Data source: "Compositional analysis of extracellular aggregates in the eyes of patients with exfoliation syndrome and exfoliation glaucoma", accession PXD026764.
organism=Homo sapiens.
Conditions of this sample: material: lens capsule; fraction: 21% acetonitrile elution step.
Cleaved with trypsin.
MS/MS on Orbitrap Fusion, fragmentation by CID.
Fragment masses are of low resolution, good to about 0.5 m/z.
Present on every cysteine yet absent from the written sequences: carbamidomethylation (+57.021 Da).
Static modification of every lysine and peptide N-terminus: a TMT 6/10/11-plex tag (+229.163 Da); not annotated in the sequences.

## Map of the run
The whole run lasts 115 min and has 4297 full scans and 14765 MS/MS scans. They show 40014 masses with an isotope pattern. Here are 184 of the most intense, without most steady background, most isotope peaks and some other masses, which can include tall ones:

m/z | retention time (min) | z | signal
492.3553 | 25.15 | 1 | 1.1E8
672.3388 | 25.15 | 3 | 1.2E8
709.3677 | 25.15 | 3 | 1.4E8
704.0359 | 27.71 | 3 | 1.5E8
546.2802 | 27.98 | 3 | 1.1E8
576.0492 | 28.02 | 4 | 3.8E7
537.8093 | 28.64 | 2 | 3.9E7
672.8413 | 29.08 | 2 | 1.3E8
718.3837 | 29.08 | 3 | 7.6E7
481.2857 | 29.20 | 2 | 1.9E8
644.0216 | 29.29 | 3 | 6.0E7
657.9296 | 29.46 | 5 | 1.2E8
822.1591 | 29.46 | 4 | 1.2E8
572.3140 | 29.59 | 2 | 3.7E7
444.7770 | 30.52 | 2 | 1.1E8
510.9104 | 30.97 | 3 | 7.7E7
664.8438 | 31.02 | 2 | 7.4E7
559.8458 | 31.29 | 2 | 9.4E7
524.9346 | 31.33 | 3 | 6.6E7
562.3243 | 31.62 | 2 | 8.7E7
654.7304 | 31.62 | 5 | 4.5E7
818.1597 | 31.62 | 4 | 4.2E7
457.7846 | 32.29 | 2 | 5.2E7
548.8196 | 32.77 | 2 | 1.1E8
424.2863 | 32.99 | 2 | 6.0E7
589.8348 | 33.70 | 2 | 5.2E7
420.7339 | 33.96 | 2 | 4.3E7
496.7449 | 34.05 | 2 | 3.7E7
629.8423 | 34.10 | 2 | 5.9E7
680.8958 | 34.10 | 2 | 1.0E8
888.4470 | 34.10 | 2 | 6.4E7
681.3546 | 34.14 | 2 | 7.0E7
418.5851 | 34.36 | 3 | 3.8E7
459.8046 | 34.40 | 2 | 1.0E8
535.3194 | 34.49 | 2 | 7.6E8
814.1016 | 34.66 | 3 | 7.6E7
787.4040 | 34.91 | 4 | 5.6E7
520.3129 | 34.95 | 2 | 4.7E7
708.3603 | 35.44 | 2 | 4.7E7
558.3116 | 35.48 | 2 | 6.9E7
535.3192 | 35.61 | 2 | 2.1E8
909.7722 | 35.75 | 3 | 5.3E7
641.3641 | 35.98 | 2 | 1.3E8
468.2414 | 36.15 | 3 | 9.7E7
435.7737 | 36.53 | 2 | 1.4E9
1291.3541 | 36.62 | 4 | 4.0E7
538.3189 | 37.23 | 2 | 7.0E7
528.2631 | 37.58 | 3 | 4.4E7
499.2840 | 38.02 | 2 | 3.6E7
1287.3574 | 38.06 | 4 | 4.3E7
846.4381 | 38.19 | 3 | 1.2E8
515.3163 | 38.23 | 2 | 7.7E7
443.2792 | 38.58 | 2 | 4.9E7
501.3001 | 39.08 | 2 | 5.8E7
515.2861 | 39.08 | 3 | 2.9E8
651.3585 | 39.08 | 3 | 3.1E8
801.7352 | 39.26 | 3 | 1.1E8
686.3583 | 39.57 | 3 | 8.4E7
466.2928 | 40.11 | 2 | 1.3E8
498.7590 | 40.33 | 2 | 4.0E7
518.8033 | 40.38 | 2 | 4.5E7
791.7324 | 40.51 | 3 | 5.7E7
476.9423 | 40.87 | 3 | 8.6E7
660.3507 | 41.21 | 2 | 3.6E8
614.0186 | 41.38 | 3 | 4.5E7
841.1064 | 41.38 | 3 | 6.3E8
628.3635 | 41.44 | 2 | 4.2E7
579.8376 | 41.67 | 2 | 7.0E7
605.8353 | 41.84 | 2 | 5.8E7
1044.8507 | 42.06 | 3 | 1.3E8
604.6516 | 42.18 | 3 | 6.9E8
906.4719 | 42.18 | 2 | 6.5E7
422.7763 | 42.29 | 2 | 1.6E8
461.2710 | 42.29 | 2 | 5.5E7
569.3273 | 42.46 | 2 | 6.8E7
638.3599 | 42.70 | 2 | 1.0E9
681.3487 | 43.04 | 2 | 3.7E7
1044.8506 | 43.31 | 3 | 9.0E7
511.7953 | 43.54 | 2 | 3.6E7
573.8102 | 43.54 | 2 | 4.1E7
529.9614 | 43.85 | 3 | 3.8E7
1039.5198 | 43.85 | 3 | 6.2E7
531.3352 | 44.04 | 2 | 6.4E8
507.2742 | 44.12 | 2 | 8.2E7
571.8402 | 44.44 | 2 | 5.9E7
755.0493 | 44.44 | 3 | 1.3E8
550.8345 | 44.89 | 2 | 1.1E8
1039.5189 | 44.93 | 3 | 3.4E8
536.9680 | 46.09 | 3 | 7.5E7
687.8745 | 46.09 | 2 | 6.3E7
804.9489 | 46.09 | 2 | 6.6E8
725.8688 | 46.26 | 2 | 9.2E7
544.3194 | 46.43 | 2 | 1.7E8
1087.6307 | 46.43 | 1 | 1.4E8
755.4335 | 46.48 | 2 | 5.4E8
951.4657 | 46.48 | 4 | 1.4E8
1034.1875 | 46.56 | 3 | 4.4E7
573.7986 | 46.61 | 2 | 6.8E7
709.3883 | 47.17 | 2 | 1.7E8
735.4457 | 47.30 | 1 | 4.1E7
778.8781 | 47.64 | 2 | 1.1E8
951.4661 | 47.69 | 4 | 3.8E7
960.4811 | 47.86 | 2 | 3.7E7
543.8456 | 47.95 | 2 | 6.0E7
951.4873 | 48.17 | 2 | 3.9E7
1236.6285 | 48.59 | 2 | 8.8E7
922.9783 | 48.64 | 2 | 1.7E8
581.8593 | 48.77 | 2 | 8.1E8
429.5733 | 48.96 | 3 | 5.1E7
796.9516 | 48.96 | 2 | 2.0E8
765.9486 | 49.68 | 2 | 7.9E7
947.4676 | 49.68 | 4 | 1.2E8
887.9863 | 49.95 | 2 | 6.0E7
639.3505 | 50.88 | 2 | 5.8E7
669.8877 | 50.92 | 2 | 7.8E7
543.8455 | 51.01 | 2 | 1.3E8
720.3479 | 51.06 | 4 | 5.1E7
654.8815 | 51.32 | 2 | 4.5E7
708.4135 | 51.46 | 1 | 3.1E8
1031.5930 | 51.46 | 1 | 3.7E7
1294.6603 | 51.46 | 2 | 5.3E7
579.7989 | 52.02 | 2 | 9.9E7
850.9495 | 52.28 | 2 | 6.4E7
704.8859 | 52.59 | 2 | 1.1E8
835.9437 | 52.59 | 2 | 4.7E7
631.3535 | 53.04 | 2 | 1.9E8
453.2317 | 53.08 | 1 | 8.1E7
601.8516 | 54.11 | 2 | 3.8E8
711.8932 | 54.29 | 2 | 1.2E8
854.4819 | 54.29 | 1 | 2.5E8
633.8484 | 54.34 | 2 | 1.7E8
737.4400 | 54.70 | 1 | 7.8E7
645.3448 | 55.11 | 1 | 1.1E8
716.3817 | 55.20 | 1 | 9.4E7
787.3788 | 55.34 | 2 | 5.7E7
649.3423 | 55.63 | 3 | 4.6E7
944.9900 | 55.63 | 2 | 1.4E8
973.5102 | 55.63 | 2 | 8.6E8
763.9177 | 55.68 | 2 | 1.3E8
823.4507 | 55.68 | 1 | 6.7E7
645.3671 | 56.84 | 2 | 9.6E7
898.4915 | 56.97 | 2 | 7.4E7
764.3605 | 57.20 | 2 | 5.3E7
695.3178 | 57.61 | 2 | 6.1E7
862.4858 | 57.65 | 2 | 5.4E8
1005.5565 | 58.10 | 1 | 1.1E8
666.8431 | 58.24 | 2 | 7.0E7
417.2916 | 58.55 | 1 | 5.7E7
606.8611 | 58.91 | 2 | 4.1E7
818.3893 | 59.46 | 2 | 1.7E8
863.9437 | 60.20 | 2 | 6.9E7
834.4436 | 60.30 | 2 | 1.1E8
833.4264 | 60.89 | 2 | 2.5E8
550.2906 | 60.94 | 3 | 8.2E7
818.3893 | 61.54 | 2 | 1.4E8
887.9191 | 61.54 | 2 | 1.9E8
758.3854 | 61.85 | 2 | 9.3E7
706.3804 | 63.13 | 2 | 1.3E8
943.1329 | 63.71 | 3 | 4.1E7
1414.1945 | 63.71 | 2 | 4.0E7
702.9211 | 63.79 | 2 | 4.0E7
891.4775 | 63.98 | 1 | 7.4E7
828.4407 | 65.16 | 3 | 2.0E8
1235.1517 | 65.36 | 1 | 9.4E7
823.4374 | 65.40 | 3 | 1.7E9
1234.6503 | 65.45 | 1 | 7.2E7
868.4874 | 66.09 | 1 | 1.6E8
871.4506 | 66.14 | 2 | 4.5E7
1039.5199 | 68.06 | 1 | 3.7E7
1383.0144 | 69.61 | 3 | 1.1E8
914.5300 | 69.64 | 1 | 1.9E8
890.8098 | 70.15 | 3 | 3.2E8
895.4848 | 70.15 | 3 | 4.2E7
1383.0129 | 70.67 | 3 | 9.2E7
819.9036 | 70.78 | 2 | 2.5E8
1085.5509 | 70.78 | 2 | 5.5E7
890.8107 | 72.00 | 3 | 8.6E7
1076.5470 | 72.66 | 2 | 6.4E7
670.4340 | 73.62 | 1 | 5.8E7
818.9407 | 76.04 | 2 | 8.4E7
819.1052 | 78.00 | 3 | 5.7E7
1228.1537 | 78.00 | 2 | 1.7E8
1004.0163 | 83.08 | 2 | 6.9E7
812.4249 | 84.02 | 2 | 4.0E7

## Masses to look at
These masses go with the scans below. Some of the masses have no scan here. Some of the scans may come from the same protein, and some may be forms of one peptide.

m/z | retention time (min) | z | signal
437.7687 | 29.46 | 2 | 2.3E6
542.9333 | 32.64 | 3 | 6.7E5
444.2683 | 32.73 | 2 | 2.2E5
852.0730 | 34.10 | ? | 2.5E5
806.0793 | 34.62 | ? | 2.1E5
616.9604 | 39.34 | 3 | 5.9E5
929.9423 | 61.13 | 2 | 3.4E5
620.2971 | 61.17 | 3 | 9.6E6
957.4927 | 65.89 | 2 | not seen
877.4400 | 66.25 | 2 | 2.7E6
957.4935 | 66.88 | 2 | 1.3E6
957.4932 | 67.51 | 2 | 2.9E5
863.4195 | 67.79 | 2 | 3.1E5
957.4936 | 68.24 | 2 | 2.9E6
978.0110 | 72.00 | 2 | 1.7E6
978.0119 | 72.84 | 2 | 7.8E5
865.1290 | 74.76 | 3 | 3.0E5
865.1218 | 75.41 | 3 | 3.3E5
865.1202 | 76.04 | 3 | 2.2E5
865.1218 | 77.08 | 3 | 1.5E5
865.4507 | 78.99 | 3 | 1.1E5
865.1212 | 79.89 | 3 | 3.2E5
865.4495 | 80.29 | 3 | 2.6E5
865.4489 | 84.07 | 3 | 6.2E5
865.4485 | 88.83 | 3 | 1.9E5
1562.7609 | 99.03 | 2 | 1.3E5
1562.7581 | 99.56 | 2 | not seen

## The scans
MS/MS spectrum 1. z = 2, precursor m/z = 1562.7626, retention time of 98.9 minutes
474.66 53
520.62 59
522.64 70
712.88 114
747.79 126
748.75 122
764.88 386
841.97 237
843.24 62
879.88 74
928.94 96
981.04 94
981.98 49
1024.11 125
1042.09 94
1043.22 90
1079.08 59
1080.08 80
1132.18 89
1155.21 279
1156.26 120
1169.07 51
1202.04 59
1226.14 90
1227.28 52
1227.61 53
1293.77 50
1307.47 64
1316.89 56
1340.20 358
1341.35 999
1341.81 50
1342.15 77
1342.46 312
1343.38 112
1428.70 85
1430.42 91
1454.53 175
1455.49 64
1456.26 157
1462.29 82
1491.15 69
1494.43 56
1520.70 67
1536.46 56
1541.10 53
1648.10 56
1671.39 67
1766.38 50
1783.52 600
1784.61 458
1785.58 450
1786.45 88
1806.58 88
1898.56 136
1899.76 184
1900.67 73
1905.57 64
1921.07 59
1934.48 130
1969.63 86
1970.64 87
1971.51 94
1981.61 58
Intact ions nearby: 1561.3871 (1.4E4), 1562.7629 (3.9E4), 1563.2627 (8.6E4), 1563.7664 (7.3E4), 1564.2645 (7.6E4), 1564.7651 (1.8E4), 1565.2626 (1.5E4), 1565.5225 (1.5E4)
Fragment matches: 764.88 is y6 | 879.88 is y7 | 981.04 is y8 | 1080.08 is y9 | 1340.20 is y11 | 1783.52 is y16 | 1898.56 is y17 | 1969.63 is y18 | 1155.21 is b8 | 1341.35 is b10 | 1454.53 is b11 | 1766.38 is y16-NH3 | 1024.11 is b7-H2O | 981.98 is y8 isotope | 1156.26 is b8 isotope | 1455.49 is b11 isotope | 1970.64 is y18 isotope
Top hit: LQELESLIAN[+0.9840]LGTGDEMVTDQAFEDR
ID confidence: moderate
Could also be: LQ[+0.9840]ELESLIANLGTGDEMVTDQAFEDR (very weak)
The peaks do not settle the modification site.
Protein: Laminin subunit gamma-1 (LAMC1, P11047)

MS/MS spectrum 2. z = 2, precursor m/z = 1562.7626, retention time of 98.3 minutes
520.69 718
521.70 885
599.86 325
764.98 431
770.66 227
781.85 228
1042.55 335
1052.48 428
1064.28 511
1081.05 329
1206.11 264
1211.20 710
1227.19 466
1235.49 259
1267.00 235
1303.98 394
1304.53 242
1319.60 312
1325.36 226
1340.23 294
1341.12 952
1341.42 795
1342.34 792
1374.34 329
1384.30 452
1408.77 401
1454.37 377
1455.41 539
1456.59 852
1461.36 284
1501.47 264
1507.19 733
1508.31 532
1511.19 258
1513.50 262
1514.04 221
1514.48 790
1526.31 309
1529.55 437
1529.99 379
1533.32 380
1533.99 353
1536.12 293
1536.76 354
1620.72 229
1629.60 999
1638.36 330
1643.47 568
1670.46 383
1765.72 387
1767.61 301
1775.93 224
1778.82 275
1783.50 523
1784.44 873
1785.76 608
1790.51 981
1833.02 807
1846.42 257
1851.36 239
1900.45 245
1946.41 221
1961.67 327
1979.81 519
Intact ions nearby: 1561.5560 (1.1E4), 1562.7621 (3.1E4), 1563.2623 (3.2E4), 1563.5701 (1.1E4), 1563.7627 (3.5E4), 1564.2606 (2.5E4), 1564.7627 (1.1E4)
Fragment matches: 764.98 is y6 | 1211.20 is y10 | 1340.23 is y11 | 1455.41 is y12 | 1670.46 is y15 | 1783.50 is y16 | 1206.11 is y22++ | 599.86 is b3 | 1042.55 is b7 | 1341.42 is b10 | 1454.37 is b11 | 1342.34 is b10 isotope
Top hit: LQELESLIAN[+0.9840]LGTGDEMVTDQAFEDR
ID confidence: weak
Could also be: LQELESLIANLGTGDEMVTDQ[+0.9840]AFEDR (very weak)
The peaks do not settle the modification site.
Protein: Laminin subunit gamma-1 (LAMC1, P11047), if the peptide is right

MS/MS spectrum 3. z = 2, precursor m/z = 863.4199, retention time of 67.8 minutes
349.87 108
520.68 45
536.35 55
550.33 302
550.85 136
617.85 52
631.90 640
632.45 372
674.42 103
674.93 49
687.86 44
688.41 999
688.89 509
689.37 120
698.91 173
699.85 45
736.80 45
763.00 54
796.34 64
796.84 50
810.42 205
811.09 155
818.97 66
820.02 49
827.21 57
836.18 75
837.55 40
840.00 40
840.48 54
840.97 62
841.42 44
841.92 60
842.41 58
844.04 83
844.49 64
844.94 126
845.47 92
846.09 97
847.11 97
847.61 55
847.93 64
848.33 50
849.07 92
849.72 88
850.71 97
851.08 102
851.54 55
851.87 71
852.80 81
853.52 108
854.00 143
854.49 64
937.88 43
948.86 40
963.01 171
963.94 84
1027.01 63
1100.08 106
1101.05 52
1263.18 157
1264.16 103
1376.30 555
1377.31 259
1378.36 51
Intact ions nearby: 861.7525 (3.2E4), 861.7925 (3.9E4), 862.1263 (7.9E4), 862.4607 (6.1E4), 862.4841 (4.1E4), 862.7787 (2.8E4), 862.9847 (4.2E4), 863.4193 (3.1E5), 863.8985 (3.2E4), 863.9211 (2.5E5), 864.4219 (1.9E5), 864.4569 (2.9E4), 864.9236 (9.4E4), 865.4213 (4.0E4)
Fragment matches: 349.87 is y3 | 763.00 is y6 | 1027.01 is y8 | 698.91 is b4 | 963.01 is b6 | 1100.08 is b7 | 550.33 is b7++ | 1263.18 is b8 | 631.90 is b8++ | 1376.30 is b9 | 688.41 is b9++ | 854.00 is parent-H2O++ | 699.85 is b4 isotope | 963.94 is b6 isotope | 1101.05 is b7 isotope | 1264.16 is b8 isotope | 1377.31 is b9 isotope
Top hit: EPQDTYHYLPFS
ID confidence: strong
Protein: Clusterin (CLU, P10909)

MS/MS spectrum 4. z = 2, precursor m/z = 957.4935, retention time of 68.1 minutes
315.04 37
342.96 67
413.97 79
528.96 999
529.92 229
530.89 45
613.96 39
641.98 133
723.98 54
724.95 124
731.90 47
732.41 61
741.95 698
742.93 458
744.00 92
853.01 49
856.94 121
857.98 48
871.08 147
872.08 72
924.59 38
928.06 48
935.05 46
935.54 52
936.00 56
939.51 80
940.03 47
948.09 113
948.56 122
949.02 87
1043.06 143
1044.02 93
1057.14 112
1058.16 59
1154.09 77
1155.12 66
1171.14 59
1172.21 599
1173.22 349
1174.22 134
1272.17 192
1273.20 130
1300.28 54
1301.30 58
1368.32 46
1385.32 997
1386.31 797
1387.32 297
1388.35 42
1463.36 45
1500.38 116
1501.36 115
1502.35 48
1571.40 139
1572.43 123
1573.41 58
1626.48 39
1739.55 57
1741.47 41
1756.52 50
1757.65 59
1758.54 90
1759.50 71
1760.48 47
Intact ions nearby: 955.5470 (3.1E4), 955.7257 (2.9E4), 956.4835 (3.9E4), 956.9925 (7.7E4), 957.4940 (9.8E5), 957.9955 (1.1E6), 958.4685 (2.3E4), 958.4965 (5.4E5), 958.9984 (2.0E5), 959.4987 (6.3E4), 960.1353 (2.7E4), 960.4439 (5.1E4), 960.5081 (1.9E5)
Fragment matches: 613.96 is y4 | 741.95 is y5 | 856.94 is y6 | 1043.06 is y8 | 1171.14 is y9 | 1272.17 is y10 | 1385.32 is y11 | 1500.38 is y12 | 1571.40 is y13 | 342.96 is b1 | 413.97 is b2 | 528.96 is b3 | 641.98 is b4 | 871.08 is b6 | 928.06 is b7 | 1057.14 is b8 | 1172.21 is b9 | 1300.28 is b10 | 1463.36 is b11 | 1626.48 is b12 | 1739.55 is b13 | 723.98 is y5-H2O | 724.95 is y5-NH3 | 1368.32 is y11-NH3 | 853.01 is b6-H2O | 948.09 is parent-H2O++ | 529.92 is b3 isotope | 857.98 is y6 isotope | 872.08 is b6 isotope | 1044.02 is y8 isotope | 1058.16 is b8 isotope | 1173.22 is b9 isotope | 1273.20 is y10 isotope | 1386.31 is y11 isotope | 1501.36 is y12 isotope | 1572.43 is y13 isotope
Top hit: LAN[+0.9840]LTQGEDQYYLR
ID confidence: very strong
Protein: Clusterin (CLU, P10909)

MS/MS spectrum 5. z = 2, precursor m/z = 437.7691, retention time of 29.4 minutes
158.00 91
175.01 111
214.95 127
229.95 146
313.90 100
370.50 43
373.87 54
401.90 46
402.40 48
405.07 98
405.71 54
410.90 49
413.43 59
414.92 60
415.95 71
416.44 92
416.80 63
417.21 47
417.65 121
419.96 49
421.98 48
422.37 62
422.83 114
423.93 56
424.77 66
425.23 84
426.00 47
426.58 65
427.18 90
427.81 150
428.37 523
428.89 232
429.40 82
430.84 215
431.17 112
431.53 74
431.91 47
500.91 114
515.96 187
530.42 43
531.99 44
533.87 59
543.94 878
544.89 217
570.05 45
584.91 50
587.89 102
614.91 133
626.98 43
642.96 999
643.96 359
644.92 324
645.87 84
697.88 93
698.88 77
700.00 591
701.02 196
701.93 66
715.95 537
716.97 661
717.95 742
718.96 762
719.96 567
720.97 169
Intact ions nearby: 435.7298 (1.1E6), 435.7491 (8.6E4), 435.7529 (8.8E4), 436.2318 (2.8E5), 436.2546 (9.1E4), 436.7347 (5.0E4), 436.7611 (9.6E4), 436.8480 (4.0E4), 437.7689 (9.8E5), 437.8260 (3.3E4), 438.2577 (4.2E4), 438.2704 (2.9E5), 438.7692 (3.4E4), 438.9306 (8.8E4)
Fragment matches: 175.01 is y1 | 500.91 is y5 | 587.89 is y6 | 373.87 is b2 | 430.84 is b3 | 543.94 is b4 | 642.96 is b5 | 700.00 is b6 | 313.90 is y3-NH3 | 570.05 is y6-H2O | 428.37 is parent-H2O++ | 544.89 is b4 isotope | 643.96 is b5 isotope | 701.02 is b6 isotope
Top hit: GSGLVGR
ID confidence: strong
Protein: Clusterin (CLU, P10909)

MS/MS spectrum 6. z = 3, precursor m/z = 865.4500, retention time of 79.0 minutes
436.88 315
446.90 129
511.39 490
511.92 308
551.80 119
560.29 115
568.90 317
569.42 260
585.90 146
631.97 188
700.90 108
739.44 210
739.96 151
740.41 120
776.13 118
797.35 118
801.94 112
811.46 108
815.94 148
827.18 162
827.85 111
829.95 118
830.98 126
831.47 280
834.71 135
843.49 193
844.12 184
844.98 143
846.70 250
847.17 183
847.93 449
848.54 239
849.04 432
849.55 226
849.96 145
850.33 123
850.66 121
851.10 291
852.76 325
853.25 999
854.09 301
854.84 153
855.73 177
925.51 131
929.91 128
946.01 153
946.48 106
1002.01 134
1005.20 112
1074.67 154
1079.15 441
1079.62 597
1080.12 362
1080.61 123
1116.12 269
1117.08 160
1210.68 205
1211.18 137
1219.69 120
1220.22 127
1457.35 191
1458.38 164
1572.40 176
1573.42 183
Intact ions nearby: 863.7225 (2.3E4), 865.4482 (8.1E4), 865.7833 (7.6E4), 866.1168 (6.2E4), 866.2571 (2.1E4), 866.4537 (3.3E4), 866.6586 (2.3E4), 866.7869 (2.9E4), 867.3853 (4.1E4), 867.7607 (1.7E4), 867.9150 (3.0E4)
Fragment matches: 436.88 is y3 | 551.80 is y4 | 511.39 is y6++ | 568.90 is y7++ | 739.96 is y10++ | 797.35 is y11++ | 1074.67 is y16++ | 1116.12 is b8 | 1457.35 is b11 | 1572.40 is b12 | 843.49 is b13++ | 1079.62 is b15++ | 1210.68 is b17++ | 1005.20 is y6-NH3 | 1117.08 is b8 isotope | 1458.38 is b11 isotope | 1573.42 is b12 isotope
Top hit: DTLQEANDILN[+0.9840]N[+0.9840]LKDFDR
ID confidence: weak
Could also be: DTLQEAN[+0.9840]DILN[+0.9840]NLKDFDR (very weak); DTLQEAN[+0.9840]DILNN[+0.9840]LKDFDR (very weak)
The peaks do not settle the modification site.
Protein: Laminin subunit gamma-1 (LAMC1, P11047), if the peptide is right

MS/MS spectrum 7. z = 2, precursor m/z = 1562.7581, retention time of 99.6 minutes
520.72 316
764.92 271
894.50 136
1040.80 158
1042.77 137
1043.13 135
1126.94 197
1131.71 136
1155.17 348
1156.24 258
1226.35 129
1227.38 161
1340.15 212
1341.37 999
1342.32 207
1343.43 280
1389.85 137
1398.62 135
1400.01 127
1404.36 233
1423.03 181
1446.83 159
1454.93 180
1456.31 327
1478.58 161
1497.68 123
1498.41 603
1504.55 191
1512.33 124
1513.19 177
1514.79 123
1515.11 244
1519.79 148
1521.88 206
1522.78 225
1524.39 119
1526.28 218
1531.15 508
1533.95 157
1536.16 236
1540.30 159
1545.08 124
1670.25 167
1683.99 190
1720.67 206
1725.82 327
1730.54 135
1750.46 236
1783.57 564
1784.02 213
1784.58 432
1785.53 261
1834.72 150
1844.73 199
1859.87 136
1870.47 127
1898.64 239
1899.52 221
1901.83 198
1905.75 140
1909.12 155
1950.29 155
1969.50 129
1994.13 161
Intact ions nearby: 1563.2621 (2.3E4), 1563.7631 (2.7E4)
Fragment matches: 764.92 is y6 | 1340.15 is y11 | 1512.33 is y13 | 1670.25 is y15 | 1783.57 is y16 | 1898.64 is y17 | 1969.50 is y18 | 1226.35 is b9 | 1341.37 is b10 | 1342.32 is b10 isotope | 1899.52 is y17 isotope
Top hit: LQELESLIAN[+0.9840]LGTGDEMVTDQAFEDR
ID confidence: weak
Protein: Laminin subunit gamma-1 (LAMC1, P11047), if the peptide is right

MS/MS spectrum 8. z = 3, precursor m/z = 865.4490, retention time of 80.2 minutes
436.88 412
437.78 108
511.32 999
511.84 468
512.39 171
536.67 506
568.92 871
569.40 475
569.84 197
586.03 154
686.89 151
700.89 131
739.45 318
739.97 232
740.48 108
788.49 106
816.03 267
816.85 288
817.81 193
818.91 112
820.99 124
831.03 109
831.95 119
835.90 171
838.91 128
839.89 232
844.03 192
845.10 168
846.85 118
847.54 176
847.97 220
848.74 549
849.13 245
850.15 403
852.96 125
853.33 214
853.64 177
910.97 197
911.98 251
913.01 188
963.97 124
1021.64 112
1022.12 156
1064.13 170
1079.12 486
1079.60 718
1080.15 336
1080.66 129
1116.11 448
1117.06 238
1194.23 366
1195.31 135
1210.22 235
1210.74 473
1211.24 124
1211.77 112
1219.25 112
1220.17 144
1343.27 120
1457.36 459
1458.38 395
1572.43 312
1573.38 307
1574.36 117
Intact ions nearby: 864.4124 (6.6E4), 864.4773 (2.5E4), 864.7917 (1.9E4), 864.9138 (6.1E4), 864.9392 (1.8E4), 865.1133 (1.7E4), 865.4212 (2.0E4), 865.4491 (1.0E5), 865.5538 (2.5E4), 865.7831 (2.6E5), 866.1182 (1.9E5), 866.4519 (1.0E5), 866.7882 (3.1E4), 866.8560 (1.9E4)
Fragment matches: -
Top hit: unknown

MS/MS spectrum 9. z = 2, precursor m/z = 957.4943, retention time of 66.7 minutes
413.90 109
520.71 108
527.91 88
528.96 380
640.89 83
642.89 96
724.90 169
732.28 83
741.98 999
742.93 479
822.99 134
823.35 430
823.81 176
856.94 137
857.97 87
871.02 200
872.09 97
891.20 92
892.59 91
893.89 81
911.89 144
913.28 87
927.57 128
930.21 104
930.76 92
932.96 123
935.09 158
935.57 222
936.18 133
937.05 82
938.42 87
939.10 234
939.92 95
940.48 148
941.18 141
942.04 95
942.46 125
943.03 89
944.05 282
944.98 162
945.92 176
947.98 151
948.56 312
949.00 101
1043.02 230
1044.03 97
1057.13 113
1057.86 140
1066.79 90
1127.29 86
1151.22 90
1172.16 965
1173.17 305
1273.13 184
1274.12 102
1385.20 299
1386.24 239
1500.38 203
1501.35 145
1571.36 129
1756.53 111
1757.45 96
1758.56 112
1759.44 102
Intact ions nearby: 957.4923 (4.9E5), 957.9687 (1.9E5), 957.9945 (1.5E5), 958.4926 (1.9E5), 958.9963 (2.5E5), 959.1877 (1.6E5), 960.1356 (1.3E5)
Same precursor as scan 4. Recurring here: that scan's b8, b9, y5, y6, y8, y11, y12 and y13.
Fragment matches: 741.98 is y5 | 856.94 is y6 | 1043.02 is y8 | 1385.20 is y11 | 1500.38 is y12 | 1571.36 is y13 | 413.90 is b2 | 528.96 is b3 | 871.02 is b6 | 1057.13 is b8 | 1172.16 is b9 | 948.56 is parent-H2O++ | 857.97 is y6 isotope | 872.09 is b6 isotope | 1044.03 is y8 isotope | 1173.17 is b9 isotope | 1386.24 is y11 isotope | 1501.35 is y12 isotope
Top hit: LAN[+0.9840]LTQGEDQYYLR
ID confidence: moderate
Could also be: LANLTQ[+0.9840]GEDQYYLR (very weak)
The peaks do not settle the modification site.
Protein: Clusterin (CLU, P10909)

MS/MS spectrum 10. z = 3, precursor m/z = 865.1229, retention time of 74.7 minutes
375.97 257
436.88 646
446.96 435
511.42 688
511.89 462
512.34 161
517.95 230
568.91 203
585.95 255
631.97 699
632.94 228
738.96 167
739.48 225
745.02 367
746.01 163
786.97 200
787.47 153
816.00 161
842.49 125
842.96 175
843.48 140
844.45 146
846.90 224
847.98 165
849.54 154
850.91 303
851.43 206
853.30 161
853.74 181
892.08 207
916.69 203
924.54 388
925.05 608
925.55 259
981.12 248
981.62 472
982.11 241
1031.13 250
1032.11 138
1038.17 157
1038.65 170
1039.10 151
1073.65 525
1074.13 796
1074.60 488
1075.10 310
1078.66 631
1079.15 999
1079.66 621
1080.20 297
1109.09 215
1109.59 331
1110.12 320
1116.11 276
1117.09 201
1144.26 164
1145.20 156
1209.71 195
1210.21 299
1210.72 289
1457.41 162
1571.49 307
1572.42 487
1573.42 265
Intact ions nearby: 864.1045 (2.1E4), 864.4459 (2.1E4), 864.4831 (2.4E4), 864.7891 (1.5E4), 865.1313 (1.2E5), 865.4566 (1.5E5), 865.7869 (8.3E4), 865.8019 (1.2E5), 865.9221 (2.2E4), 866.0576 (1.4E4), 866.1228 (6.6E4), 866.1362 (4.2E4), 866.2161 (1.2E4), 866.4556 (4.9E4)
Fragment matches: -
Top hit: unassigned

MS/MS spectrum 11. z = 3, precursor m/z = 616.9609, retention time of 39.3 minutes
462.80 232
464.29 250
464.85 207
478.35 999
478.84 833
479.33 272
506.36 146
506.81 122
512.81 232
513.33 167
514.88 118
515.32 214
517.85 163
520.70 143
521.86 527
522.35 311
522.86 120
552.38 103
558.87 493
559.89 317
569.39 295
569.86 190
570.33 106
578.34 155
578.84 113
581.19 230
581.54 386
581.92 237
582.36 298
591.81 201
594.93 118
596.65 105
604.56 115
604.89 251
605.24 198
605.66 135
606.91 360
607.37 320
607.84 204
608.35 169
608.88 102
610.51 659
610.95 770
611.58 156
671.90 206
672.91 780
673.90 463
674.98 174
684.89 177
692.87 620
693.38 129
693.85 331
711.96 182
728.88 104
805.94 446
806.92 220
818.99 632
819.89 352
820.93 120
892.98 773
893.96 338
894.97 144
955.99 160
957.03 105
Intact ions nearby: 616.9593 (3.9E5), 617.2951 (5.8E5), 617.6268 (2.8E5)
Fragment matches: 462.80 is y4 | 591.81 is y5 | 692.87 is y6 | 805.94 is y7 | 892.98 is y8 | 515.32 is y9++ | 517.85 is b2 | 671.90 is b4 | 818.99 is b5 | 955.99 is b6 | 478.35 is b6++ | 521.86 is b7++ | 578.34 is b8++ | 610.95 is parent-H2O+++ | 806.92 is y7 isotope | 819.89 is b5 isotope | 893.96 is y8 isotope | 957.03 is b6 isotope
Top hit: CQPGFHSLTEAGCR
ID confidence: very strong
Protein: Laminin subunit gamma-1 (LAMC1, P11047)

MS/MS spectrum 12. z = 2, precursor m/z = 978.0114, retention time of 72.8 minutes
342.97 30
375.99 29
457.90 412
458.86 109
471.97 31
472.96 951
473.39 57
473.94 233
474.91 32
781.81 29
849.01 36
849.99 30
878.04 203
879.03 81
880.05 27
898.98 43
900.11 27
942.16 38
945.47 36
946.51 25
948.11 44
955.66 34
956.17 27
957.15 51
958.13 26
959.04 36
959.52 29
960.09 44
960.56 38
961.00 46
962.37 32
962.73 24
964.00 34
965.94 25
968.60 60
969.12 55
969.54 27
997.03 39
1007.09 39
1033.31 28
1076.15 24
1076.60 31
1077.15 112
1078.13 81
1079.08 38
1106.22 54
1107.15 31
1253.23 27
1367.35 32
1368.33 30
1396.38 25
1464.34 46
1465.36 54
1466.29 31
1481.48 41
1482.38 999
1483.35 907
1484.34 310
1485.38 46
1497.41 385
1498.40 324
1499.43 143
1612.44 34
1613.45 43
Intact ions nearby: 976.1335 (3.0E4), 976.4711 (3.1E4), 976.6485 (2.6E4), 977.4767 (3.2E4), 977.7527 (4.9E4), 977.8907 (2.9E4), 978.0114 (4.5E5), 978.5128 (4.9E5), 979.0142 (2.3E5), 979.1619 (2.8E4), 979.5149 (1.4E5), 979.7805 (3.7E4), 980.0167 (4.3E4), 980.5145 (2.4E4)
Fragment matches: 375.99 is y1 | 472.96 is y2 | 849.01 is y5 | 948.11 is y6 | 1077.15 is y7 | 1396.38 is y10 | 1497.41 is y11 | 1612.44 is y12 | 342.97 is b1 | 457.90 is b2 | 878.04 is b6 | 1007.09 is b7 | 1106.22 is b8 | 1253.23 is b9 | 1367.35 is b10 | 1482.38 is b11 | 1464.34 is b11-H2O | 1465.36 is b11-NH3 | 458.86 is b2 isotope | 879.03 is b6 isotope | 1078.13 is y7 isotope | 1107.15 is b8 isotope | 1368.33 is b10 isotope | 1466.29 is b11-NH3 isotope | 1483.35 is b11 isotope | 1498.40 is y11 isotope
Top hit: LN[+0.9840]TFGDEVFNDPK
ID confidence: strong
Protein: Laminin subunit gamma-1 (LAMC1, P11047)

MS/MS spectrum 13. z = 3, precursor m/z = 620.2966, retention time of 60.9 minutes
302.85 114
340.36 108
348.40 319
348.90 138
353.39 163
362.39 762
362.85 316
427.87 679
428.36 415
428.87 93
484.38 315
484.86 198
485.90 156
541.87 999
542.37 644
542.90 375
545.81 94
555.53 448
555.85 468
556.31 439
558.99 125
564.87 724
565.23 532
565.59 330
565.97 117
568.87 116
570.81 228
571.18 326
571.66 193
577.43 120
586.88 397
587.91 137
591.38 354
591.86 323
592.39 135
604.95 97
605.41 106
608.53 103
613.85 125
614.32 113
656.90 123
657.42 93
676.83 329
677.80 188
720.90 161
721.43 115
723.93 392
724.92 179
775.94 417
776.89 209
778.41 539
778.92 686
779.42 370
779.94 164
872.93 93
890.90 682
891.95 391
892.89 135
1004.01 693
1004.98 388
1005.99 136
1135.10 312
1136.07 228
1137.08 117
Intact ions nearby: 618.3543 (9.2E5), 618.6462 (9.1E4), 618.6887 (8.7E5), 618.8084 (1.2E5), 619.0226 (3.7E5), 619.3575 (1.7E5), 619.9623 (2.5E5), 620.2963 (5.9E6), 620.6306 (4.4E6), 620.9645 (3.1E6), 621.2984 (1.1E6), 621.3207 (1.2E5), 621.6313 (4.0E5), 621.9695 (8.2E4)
Fragment matches: 302.85 is y2 | 545.81 is y4 | 676.83 is y5 | 775.94 is y6 | 890.90 is y7 | 1004.01 is y8 | 1135.10 is y9 | 586.88 is b3 | 723.93 is b4 | 362.39 is b4++ | 427.87 is b5++ | 484.38 is b6++ | 541.87 is b7++ | 591.38 is b8++ | 656.90 is b9++ | 720.90 is b10++ | 778.92 is b11++ | 568.87 is b3-H2O | 558.99 is a3 or y9-H2O++ | 587.91 is b3 isotope | 677.80 is y5 isotope | 724.92 is b4 isotope | 776.89 is y6 isotope | 891.95 is y7 isotope | 1004.98 is y8 isotope | 1136.07 is y9 isotope
Top hit: QQTHMLDVMQDHF
ID confidence: very strong
Protein: Clusterin (CLU, P10909)

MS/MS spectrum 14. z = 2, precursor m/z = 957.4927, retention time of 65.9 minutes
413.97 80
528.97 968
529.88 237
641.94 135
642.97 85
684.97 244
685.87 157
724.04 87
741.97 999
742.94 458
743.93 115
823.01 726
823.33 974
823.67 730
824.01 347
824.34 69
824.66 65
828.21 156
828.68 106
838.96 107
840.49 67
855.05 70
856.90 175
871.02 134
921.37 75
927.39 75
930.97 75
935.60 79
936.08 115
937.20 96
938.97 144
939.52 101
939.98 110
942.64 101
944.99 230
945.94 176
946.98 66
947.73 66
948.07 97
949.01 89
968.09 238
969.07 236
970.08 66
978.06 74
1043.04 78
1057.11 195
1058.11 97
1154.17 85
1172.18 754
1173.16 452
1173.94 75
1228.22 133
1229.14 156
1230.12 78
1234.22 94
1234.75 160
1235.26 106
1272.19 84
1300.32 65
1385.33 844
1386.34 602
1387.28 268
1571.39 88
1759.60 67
Same precursor as scan 4, but 2 min earlier. The peaks in common include scan 4's b8, b9, b10, y5, y8, y10, y11 and y13.
Fragment matches: 741.97 is y5 | 1043.04 is y8 | 1272.19 is y10 | 1385.33 is y11 | 1571.39 is y13 | 413.97 is b2 | 528.97 is b3 | 641.94 is b4 | 871.02 is b6 | 1057.11 is b8 | 1172.18 is b9 | 1300.32 is b10 | 724.04 is y5-H2O | 838.96 is y6-H2O | 968.09 is y7-H2O | 1154.17 is b9-H2O or y9-NH3 | 948.07 is parent-H2O++ | 529.88 is b3 isotope | 742.94 is y5 isotope | 1058.11 is b8 isotope | 1173.16 is b9 isotope | 1386.34 is y11 isotope
Top hit: LAN[+0.9840]LTQGEDQYYLR
ID confidence: strong
Protein: Clusterin (CLU, P10909)

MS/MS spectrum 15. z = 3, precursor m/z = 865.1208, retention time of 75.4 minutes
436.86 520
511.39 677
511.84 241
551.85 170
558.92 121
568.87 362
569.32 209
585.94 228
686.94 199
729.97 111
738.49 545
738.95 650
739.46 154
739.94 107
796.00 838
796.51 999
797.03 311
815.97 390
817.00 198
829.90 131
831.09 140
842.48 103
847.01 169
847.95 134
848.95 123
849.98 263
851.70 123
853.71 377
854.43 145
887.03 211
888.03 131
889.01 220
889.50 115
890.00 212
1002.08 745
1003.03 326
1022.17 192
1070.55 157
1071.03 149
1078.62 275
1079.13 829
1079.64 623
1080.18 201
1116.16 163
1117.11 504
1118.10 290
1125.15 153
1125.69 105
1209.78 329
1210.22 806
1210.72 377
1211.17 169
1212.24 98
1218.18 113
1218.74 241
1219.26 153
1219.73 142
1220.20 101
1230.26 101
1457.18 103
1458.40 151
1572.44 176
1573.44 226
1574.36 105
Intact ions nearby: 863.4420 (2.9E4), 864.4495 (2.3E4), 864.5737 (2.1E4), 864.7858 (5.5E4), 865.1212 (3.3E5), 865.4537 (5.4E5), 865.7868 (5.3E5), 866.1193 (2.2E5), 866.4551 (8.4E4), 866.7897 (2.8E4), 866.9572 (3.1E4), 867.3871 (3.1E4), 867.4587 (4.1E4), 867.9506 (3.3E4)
Fragment matches: 436.86 is y3 | 551.85 is y4 | 1022.17 is y6 | 511.39 is y6++ | 738.95 is y10++ | 796.51 is y11++ | 853.71 is y12++ | 889.01 is y13++ | 1125.15 is y17++ | 558.92 is b3 | 686.94 is b4 | 815.97 is b5 | 887.03 is b6 | 1002.08 is b7 | 1117.11 is b8 | 1230.26 is b9 | 842.48 is b13++ | 1079.13 is b15++ | 1210.22 is b17++ | 817.00 is b5 isotope | 888.03 is b6 isotope | 1003.03 is b7 isotope | 1118.10 is b8 isotope
Top hit: DTLQEAN[+0.9840]DILNNLKDFDR
ID confidence: moderate
Could also be: DTLQEANDILNN[+0.9840]LKDFDR (very weak); DTLQEANDILN[+0.9840]NLKDFDR (very weak)
The peaks do not settle the modification site.
Protein: Laminin subunit gamma-1 (LAMC1, P11047)

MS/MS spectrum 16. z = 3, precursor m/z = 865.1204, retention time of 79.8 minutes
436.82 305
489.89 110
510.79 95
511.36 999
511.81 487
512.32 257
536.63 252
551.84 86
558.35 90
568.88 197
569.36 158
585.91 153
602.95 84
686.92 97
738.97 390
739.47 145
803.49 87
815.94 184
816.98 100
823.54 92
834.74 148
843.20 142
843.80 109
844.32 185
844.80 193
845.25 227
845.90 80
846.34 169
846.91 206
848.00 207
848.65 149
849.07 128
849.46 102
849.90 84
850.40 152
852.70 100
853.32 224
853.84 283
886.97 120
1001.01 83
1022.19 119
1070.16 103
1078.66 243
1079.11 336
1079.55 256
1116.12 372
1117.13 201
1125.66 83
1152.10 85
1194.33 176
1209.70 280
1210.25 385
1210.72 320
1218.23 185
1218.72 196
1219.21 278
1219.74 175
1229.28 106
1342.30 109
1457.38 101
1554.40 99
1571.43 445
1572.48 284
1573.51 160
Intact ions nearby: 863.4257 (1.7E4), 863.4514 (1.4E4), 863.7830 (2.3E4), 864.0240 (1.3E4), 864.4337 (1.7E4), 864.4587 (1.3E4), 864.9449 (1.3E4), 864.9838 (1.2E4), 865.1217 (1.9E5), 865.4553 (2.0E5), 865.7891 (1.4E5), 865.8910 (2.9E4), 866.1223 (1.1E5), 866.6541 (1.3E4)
Fragment matches: 436.82 is y3 | 551.84 is y4 | 1022.19 is y6 | 511.36 is y6++ | 738.97 is y10++ | 853.84 is y12++ | 686.92 is b4 | 815.94 is b5 | 1116.12 is b8 | 1229.28 is b9 | 1342.30 is b10 | 1571.43 is b12 | 1079.11 is b15++ | 1210.25 is b17++ | 816.98 is b5 isotope | 1117.13 is b8 isotope | 1572.48 is b12 isotope
Top hit: DTLQEANDILNN[+0.9840]LKDFDR
ID confidence: weak
Could also be: DTLQEANDILN[+0.9840]NLKDFDR (very weak)
The peaks do not settle the modification site.
Protein: Laminin subunit gamma-1 (LAMC1, P11047)

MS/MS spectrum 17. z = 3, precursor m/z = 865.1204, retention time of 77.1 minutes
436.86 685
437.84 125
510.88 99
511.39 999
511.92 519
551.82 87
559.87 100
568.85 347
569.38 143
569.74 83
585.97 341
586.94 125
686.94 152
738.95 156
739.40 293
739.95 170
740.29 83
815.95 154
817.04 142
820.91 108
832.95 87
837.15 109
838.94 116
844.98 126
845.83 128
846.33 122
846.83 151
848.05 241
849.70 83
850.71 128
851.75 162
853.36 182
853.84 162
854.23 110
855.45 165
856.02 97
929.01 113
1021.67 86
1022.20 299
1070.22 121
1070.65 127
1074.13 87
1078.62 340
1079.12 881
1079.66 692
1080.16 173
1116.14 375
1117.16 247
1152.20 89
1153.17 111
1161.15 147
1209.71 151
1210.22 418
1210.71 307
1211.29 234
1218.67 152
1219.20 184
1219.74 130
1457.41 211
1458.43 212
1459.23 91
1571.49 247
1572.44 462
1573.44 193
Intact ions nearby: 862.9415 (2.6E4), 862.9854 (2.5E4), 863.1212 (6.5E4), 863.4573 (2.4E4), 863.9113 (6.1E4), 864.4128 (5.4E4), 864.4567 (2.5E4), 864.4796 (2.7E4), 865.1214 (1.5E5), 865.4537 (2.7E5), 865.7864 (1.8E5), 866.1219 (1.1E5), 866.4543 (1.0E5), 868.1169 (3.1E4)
Fragment matches: 436.86 is y3 | 551.82 is y4 | 1022.20 is y6 | 511.39 is y6++ | 739.40 is y10++ | 853.84 is y12++ | 1074.13 is y16++ | 686.94 is b4 | 815.95 is b5 | 1116.14 is b8 | 1571.49 is b12 | 1021.67 is b14++ | 1079.12 is b15++ | 1152.20 is b16++ | 1210.22 is b17++ | 437.84 is y3 isotope | 1117.16 is b8 isotope
Top hit: DTLQEANDILNN[+0.9840]LKDFDR
ID confidence: weak
Could also be: DTLQEANDILN[+0.9840]NLKDFDR (very weak); DTLQEAN[+0.9840]DILNNLKDFDR (very weak)
The peaks do not settle the modification site.
Protein: Laminin subunit gamma-1 (LAMC1, P11047)

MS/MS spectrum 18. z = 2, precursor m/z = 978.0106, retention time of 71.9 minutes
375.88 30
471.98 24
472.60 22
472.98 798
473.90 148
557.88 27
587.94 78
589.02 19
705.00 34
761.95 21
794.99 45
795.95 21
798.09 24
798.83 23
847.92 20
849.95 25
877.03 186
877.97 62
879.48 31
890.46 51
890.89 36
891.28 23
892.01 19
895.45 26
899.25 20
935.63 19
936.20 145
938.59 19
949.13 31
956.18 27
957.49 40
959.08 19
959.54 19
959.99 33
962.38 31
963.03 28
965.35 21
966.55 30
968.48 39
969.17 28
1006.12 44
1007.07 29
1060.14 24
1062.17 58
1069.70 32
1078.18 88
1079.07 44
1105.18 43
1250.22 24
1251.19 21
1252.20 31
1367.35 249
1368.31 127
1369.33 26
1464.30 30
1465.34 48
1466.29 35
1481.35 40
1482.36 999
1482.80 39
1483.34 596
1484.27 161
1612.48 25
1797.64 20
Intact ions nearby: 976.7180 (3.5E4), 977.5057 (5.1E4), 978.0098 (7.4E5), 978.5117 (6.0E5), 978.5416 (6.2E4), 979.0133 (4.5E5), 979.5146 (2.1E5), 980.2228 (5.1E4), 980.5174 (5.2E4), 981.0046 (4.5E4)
The same precursor as scan 12. A modification may sit on another residue here, which would move the fragments between the two sites. The peaks in common include that scan's b10, b11, y1, y2 and y12.
Fragment matches: 375.88 is y1 | 472.98 is y2 | 587.94 is y3 | 949.13 is y6 | 1078.18 is y7 | 1250.22 is y9 | 1612.48 is y12 | 557.88 is b3 | 705.00 is b4 | 761.95 is b5 | 877.03 is b6 | 1006.12 is b7 | 1105.18 is b8 | 1252.20 is b9 | 1367.35 is b10 | 1482.36 is b11 | 1060.14 is y7-H2O | 1481.35 is y11-NH3 | 1464.30 is b11-H2O | 1465.34 is b11-NH3 | 473.90 is y2 isotope | 589.02 is y3 isotope | 877.97 is b6 isotope | 1007.07 is b7 isotope | 1079.07 is y7 isotope | 1251.19 is y9 isotope | 1368.31 is b10 isotope | 1466.29 is b11-NH3 isotope
Top hit: LNTFGDEVFN[+0.9840]DPK
ID confidence: very strong
Protein: Laminin subunit gamma-1 (LAMC1, P11047)

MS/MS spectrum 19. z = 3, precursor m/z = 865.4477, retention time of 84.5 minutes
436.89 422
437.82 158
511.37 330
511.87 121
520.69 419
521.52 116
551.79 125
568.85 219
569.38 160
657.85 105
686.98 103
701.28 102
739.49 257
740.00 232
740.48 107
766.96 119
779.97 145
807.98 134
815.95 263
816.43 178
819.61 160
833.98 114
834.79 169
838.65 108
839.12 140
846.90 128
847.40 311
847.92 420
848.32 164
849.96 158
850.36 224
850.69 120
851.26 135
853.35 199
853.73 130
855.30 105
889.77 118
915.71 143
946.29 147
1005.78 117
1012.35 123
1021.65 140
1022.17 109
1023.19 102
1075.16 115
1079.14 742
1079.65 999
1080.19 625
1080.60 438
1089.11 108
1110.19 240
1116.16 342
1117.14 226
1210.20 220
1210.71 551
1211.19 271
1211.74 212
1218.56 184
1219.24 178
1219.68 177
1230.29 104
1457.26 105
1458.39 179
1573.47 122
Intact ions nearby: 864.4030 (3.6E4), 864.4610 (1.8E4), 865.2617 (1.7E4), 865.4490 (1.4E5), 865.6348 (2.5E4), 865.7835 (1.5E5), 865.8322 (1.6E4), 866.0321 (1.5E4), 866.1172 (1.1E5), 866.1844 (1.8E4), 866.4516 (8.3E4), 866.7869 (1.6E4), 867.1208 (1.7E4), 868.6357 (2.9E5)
Fragment matches: 436.89 is y3 | 551.79 is y4 | 511.37 is y6++ | 739.49 is y10++ | 889.77 is y13++ | 1075.16 is y16++ | 686.98 is b4 | 1230.29 is b9 | 1458.39 is b11 | 1021.65 is b14++ | 1079.65 is b15++ | 1210.71 is b17++ | 437.82 is y3 isotope
Top hit: DTLQEAN[+0.9840]DILN[+0.9840]NLKDFDR
ID confidence: very weak
Could also be: DTLQEANDILN[+0.9840]N[+0.9840]LKDFDR (very weak); DTLQEAN[+0.9840]DILNN[+0.9840]LKDFDR (very weak)
The peaks do not settle the modification site.
Protein: Laminin subunit gamma-1 (LAMC1, P11047)

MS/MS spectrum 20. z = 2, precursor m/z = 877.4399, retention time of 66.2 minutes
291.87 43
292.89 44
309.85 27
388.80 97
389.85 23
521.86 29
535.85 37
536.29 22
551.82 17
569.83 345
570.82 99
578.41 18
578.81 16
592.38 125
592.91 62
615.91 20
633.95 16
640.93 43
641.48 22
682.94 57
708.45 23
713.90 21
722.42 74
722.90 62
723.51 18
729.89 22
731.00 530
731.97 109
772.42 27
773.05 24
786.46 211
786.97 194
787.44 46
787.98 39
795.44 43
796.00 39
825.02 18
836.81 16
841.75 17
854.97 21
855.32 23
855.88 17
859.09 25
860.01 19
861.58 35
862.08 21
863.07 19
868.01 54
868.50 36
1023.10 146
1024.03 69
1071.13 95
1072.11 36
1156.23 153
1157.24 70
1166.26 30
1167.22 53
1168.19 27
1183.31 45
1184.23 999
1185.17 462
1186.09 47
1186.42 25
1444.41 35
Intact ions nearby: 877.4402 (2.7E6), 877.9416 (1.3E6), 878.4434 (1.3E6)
Fragment matches: 309.85 is y2 | 569.83 is y4 | 682.94 is y5 | 1023.10 is y8 | 731.00 is b4 | 1071.13 is b7 | 1184.23 is b8 | 592.38 is b8++ | 1444.41 is b10 | 786.46 is b11++ | 291.87 is y2-H2O | 292.89 is y2-NH3 | 713.90 is b4-NH3 | 1166.26 is b8-H2O | 1167.22 is b8-NH3 | 1156.23 is a8 | 570.82 is y4 isotope | 731.97 is b4 isotope | 1024.03 is y8 isotope | 1072.11 is b7 isotope | 1168.19 is b8-NH3 isotope | 1185.17 is b8 isotope
Top hit: TREDGPWIPYQY
ID confidence: very strong
Protein: Laminin subunit gamma-1 (LAMC1, P11047)

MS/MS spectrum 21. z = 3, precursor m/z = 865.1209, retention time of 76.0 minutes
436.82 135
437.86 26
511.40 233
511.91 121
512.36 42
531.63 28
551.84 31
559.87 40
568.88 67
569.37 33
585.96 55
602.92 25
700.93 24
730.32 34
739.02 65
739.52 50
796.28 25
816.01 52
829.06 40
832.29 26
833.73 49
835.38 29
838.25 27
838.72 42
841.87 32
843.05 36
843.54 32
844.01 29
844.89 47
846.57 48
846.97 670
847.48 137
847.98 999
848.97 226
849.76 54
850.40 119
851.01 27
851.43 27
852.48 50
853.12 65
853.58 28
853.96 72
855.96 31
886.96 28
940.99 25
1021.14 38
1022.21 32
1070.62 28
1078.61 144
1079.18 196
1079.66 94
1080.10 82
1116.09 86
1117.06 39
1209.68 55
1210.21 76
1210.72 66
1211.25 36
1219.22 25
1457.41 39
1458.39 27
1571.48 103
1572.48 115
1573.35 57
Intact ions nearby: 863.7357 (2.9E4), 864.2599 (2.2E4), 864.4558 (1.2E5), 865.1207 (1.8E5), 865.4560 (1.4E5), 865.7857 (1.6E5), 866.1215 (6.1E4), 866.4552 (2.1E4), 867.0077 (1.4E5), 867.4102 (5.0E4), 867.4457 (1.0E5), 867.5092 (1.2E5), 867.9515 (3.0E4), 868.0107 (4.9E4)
Fragment matches: 436.82 is y3 | 551.84 is y4 | 511.40 is y6++ | 739.02 is y10++ | 816.01 is b5 | 1571.48 is b12 | 1079.18 is b15++ | 1116.09 is b8 or y17-H2O++ | 437.86 is y3 isotope | 1572.48 is b12 isotope
Top hit: DTLQEANDILNN[+0.9840]LKDFDR
ID confidence: very weak
Could also be: DTLQEAN[+0.9840]DILNNLKDFDR (very weak); DTLQEANDILN[+0.9840]NLKDFDR (very weak)
The peaks do not settle the modification site.
Protein: Laminin subunit gamma-1 (LAMC1, P11047), if the peptide is right

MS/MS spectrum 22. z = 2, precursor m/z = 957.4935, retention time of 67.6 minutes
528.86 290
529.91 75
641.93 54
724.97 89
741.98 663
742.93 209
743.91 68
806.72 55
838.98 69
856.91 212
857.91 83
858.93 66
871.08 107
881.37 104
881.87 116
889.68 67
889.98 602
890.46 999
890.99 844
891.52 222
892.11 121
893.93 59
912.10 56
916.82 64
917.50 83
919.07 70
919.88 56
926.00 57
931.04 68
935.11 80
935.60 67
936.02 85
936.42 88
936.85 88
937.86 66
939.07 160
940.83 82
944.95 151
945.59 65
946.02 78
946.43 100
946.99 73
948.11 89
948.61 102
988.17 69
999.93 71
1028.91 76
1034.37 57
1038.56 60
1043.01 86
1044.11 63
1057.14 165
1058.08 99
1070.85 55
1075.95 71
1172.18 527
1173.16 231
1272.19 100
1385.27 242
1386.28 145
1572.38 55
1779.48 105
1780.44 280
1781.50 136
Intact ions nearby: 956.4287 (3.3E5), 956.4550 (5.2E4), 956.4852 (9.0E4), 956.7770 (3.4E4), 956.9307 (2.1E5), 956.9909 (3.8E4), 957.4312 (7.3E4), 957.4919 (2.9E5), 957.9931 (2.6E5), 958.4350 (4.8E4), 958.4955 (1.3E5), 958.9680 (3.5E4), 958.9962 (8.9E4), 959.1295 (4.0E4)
Fragment matches: -
Top hit: not identified

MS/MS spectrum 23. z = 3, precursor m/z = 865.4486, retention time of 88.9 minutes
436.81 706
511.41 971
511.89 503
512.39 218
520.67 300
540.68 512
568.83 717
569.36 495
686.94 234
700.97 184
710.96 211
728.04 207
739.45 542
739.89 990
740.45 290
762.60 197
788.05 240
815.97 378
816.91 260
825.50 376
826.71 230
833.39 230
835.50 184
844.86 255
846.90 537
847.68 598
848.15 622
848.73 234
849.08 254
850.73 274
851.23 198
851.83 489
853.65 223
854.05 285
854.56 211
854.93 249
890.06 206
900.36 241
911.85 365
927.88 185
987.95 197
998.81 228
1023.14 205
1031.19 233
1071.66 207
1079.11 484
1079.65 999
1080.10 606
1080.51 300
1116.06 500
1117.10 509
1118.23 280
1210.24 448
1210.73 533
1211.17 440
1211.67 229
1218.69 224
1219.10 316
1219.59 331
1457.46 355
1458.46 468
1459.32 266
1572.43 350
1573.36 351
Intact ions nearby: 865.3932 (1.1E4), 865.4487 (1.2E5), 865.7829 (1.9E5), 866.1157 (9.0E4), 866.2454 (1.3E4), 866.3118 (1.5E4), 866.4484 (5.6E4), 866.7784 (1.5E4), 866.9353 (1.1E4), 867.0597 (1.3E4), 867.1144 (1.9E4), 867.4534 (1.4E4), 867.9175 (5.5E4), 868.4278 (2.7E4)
Fragment matches: -
Top hit: no reliable match

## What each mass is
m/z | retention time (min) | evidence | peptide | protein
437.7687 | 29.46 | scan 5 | GSGLVGR | CLU
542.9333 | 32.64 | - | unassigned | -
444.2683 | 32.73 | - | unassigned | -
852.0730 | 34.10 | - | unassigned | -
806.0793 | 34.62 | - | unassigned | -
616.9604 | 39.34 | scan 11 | CQPGFHSLTEAGCR | LAMC1
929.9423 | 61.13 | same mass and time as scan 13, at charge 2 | QQTHMLDVMQDHF | CLU
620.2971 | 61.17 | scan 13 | QQTHMLDVMQDHF | CLU
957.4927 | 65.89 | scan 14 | LAN[+0.9840]LTQGEDQYYLR | CLU
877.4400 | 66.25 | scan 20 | TREDGPWIPYQY | LAMC1
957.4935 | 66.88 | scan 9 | LAN[+0.9840]LTQGEDQYYLR (site uncertain) | CLU
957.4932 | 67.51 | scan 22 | unassigned | -
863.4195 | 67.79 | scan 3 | EPQDTYHYLPFS | CLU
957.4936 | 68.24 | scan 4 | LAN[+0.9840]LTQGEDQYYLR | CLU
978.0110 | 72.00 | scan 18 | LNTFGDEVFN[+0.9840]DPK | LAMC1
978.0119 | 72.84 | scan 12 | LN[+0.9840]TFGDEVFNDPK | LAMC1
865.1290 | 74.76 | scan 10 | unassigned | -
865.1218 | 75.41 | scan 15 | DTLQEAN[+0.9840]DILNNLKDFDR (site uncertain) | LAMC1
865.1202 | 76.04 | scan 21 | DTLQEANDILNN[+0.9840]LKDFDR (only a guess) | LAMC1, if the peptide is right
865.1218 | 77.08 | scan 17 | DTLQEANDILNN[+0.9840]LKDFDR (site uncertain) | LAMC1
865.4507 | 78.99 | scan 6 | DTLQEANDILN[+0.9840]N[+0.9840]LKDFDR (only a guess) | LAMC1, if the peptide is right
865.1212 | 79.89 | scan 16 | DTLQEANDILNN[+0.9840]LKDFDR (site uncertain) | LAMC1
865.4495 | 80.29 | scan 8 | unassigned | -
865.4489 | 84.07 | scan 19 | DTLQEAN[+0.9840]DILN[+0.9840]NLKDFDR (site uncertain) | LAMC1
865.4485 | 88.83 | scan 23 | unassigned | -
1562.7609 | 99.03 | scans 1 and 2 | LQELESLIAN[+0.9840]LGTGDEMVTDQAFEDR (site uncertain) | LAMC1
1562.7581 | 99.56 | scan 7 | LQELESLIAN[+0.9840]LGTGDEMVTDQAFEDR (only a guess) | LAMC1, if the peptide is right

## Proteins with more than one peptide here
- Scans 1, 11, 12, 15, 16, 17, 18, 19 and 20: 5 peptides of Laminin subunit gamma-1 (LAMC1, P11047). These scans cover residues 166-177, 256-268, 430-443, 1049-1074 and 1358-1375 of its 1609 residues. Scans 2, 6, 7 and 21 may belong here too.
- Scans 3, 4, 5, 9, 13 and 14: 4 peptides of Clusterin (CLU, P10909). These scans cover residues 132-138, 168-180, 199-210 and 372-385 of its 449 residues.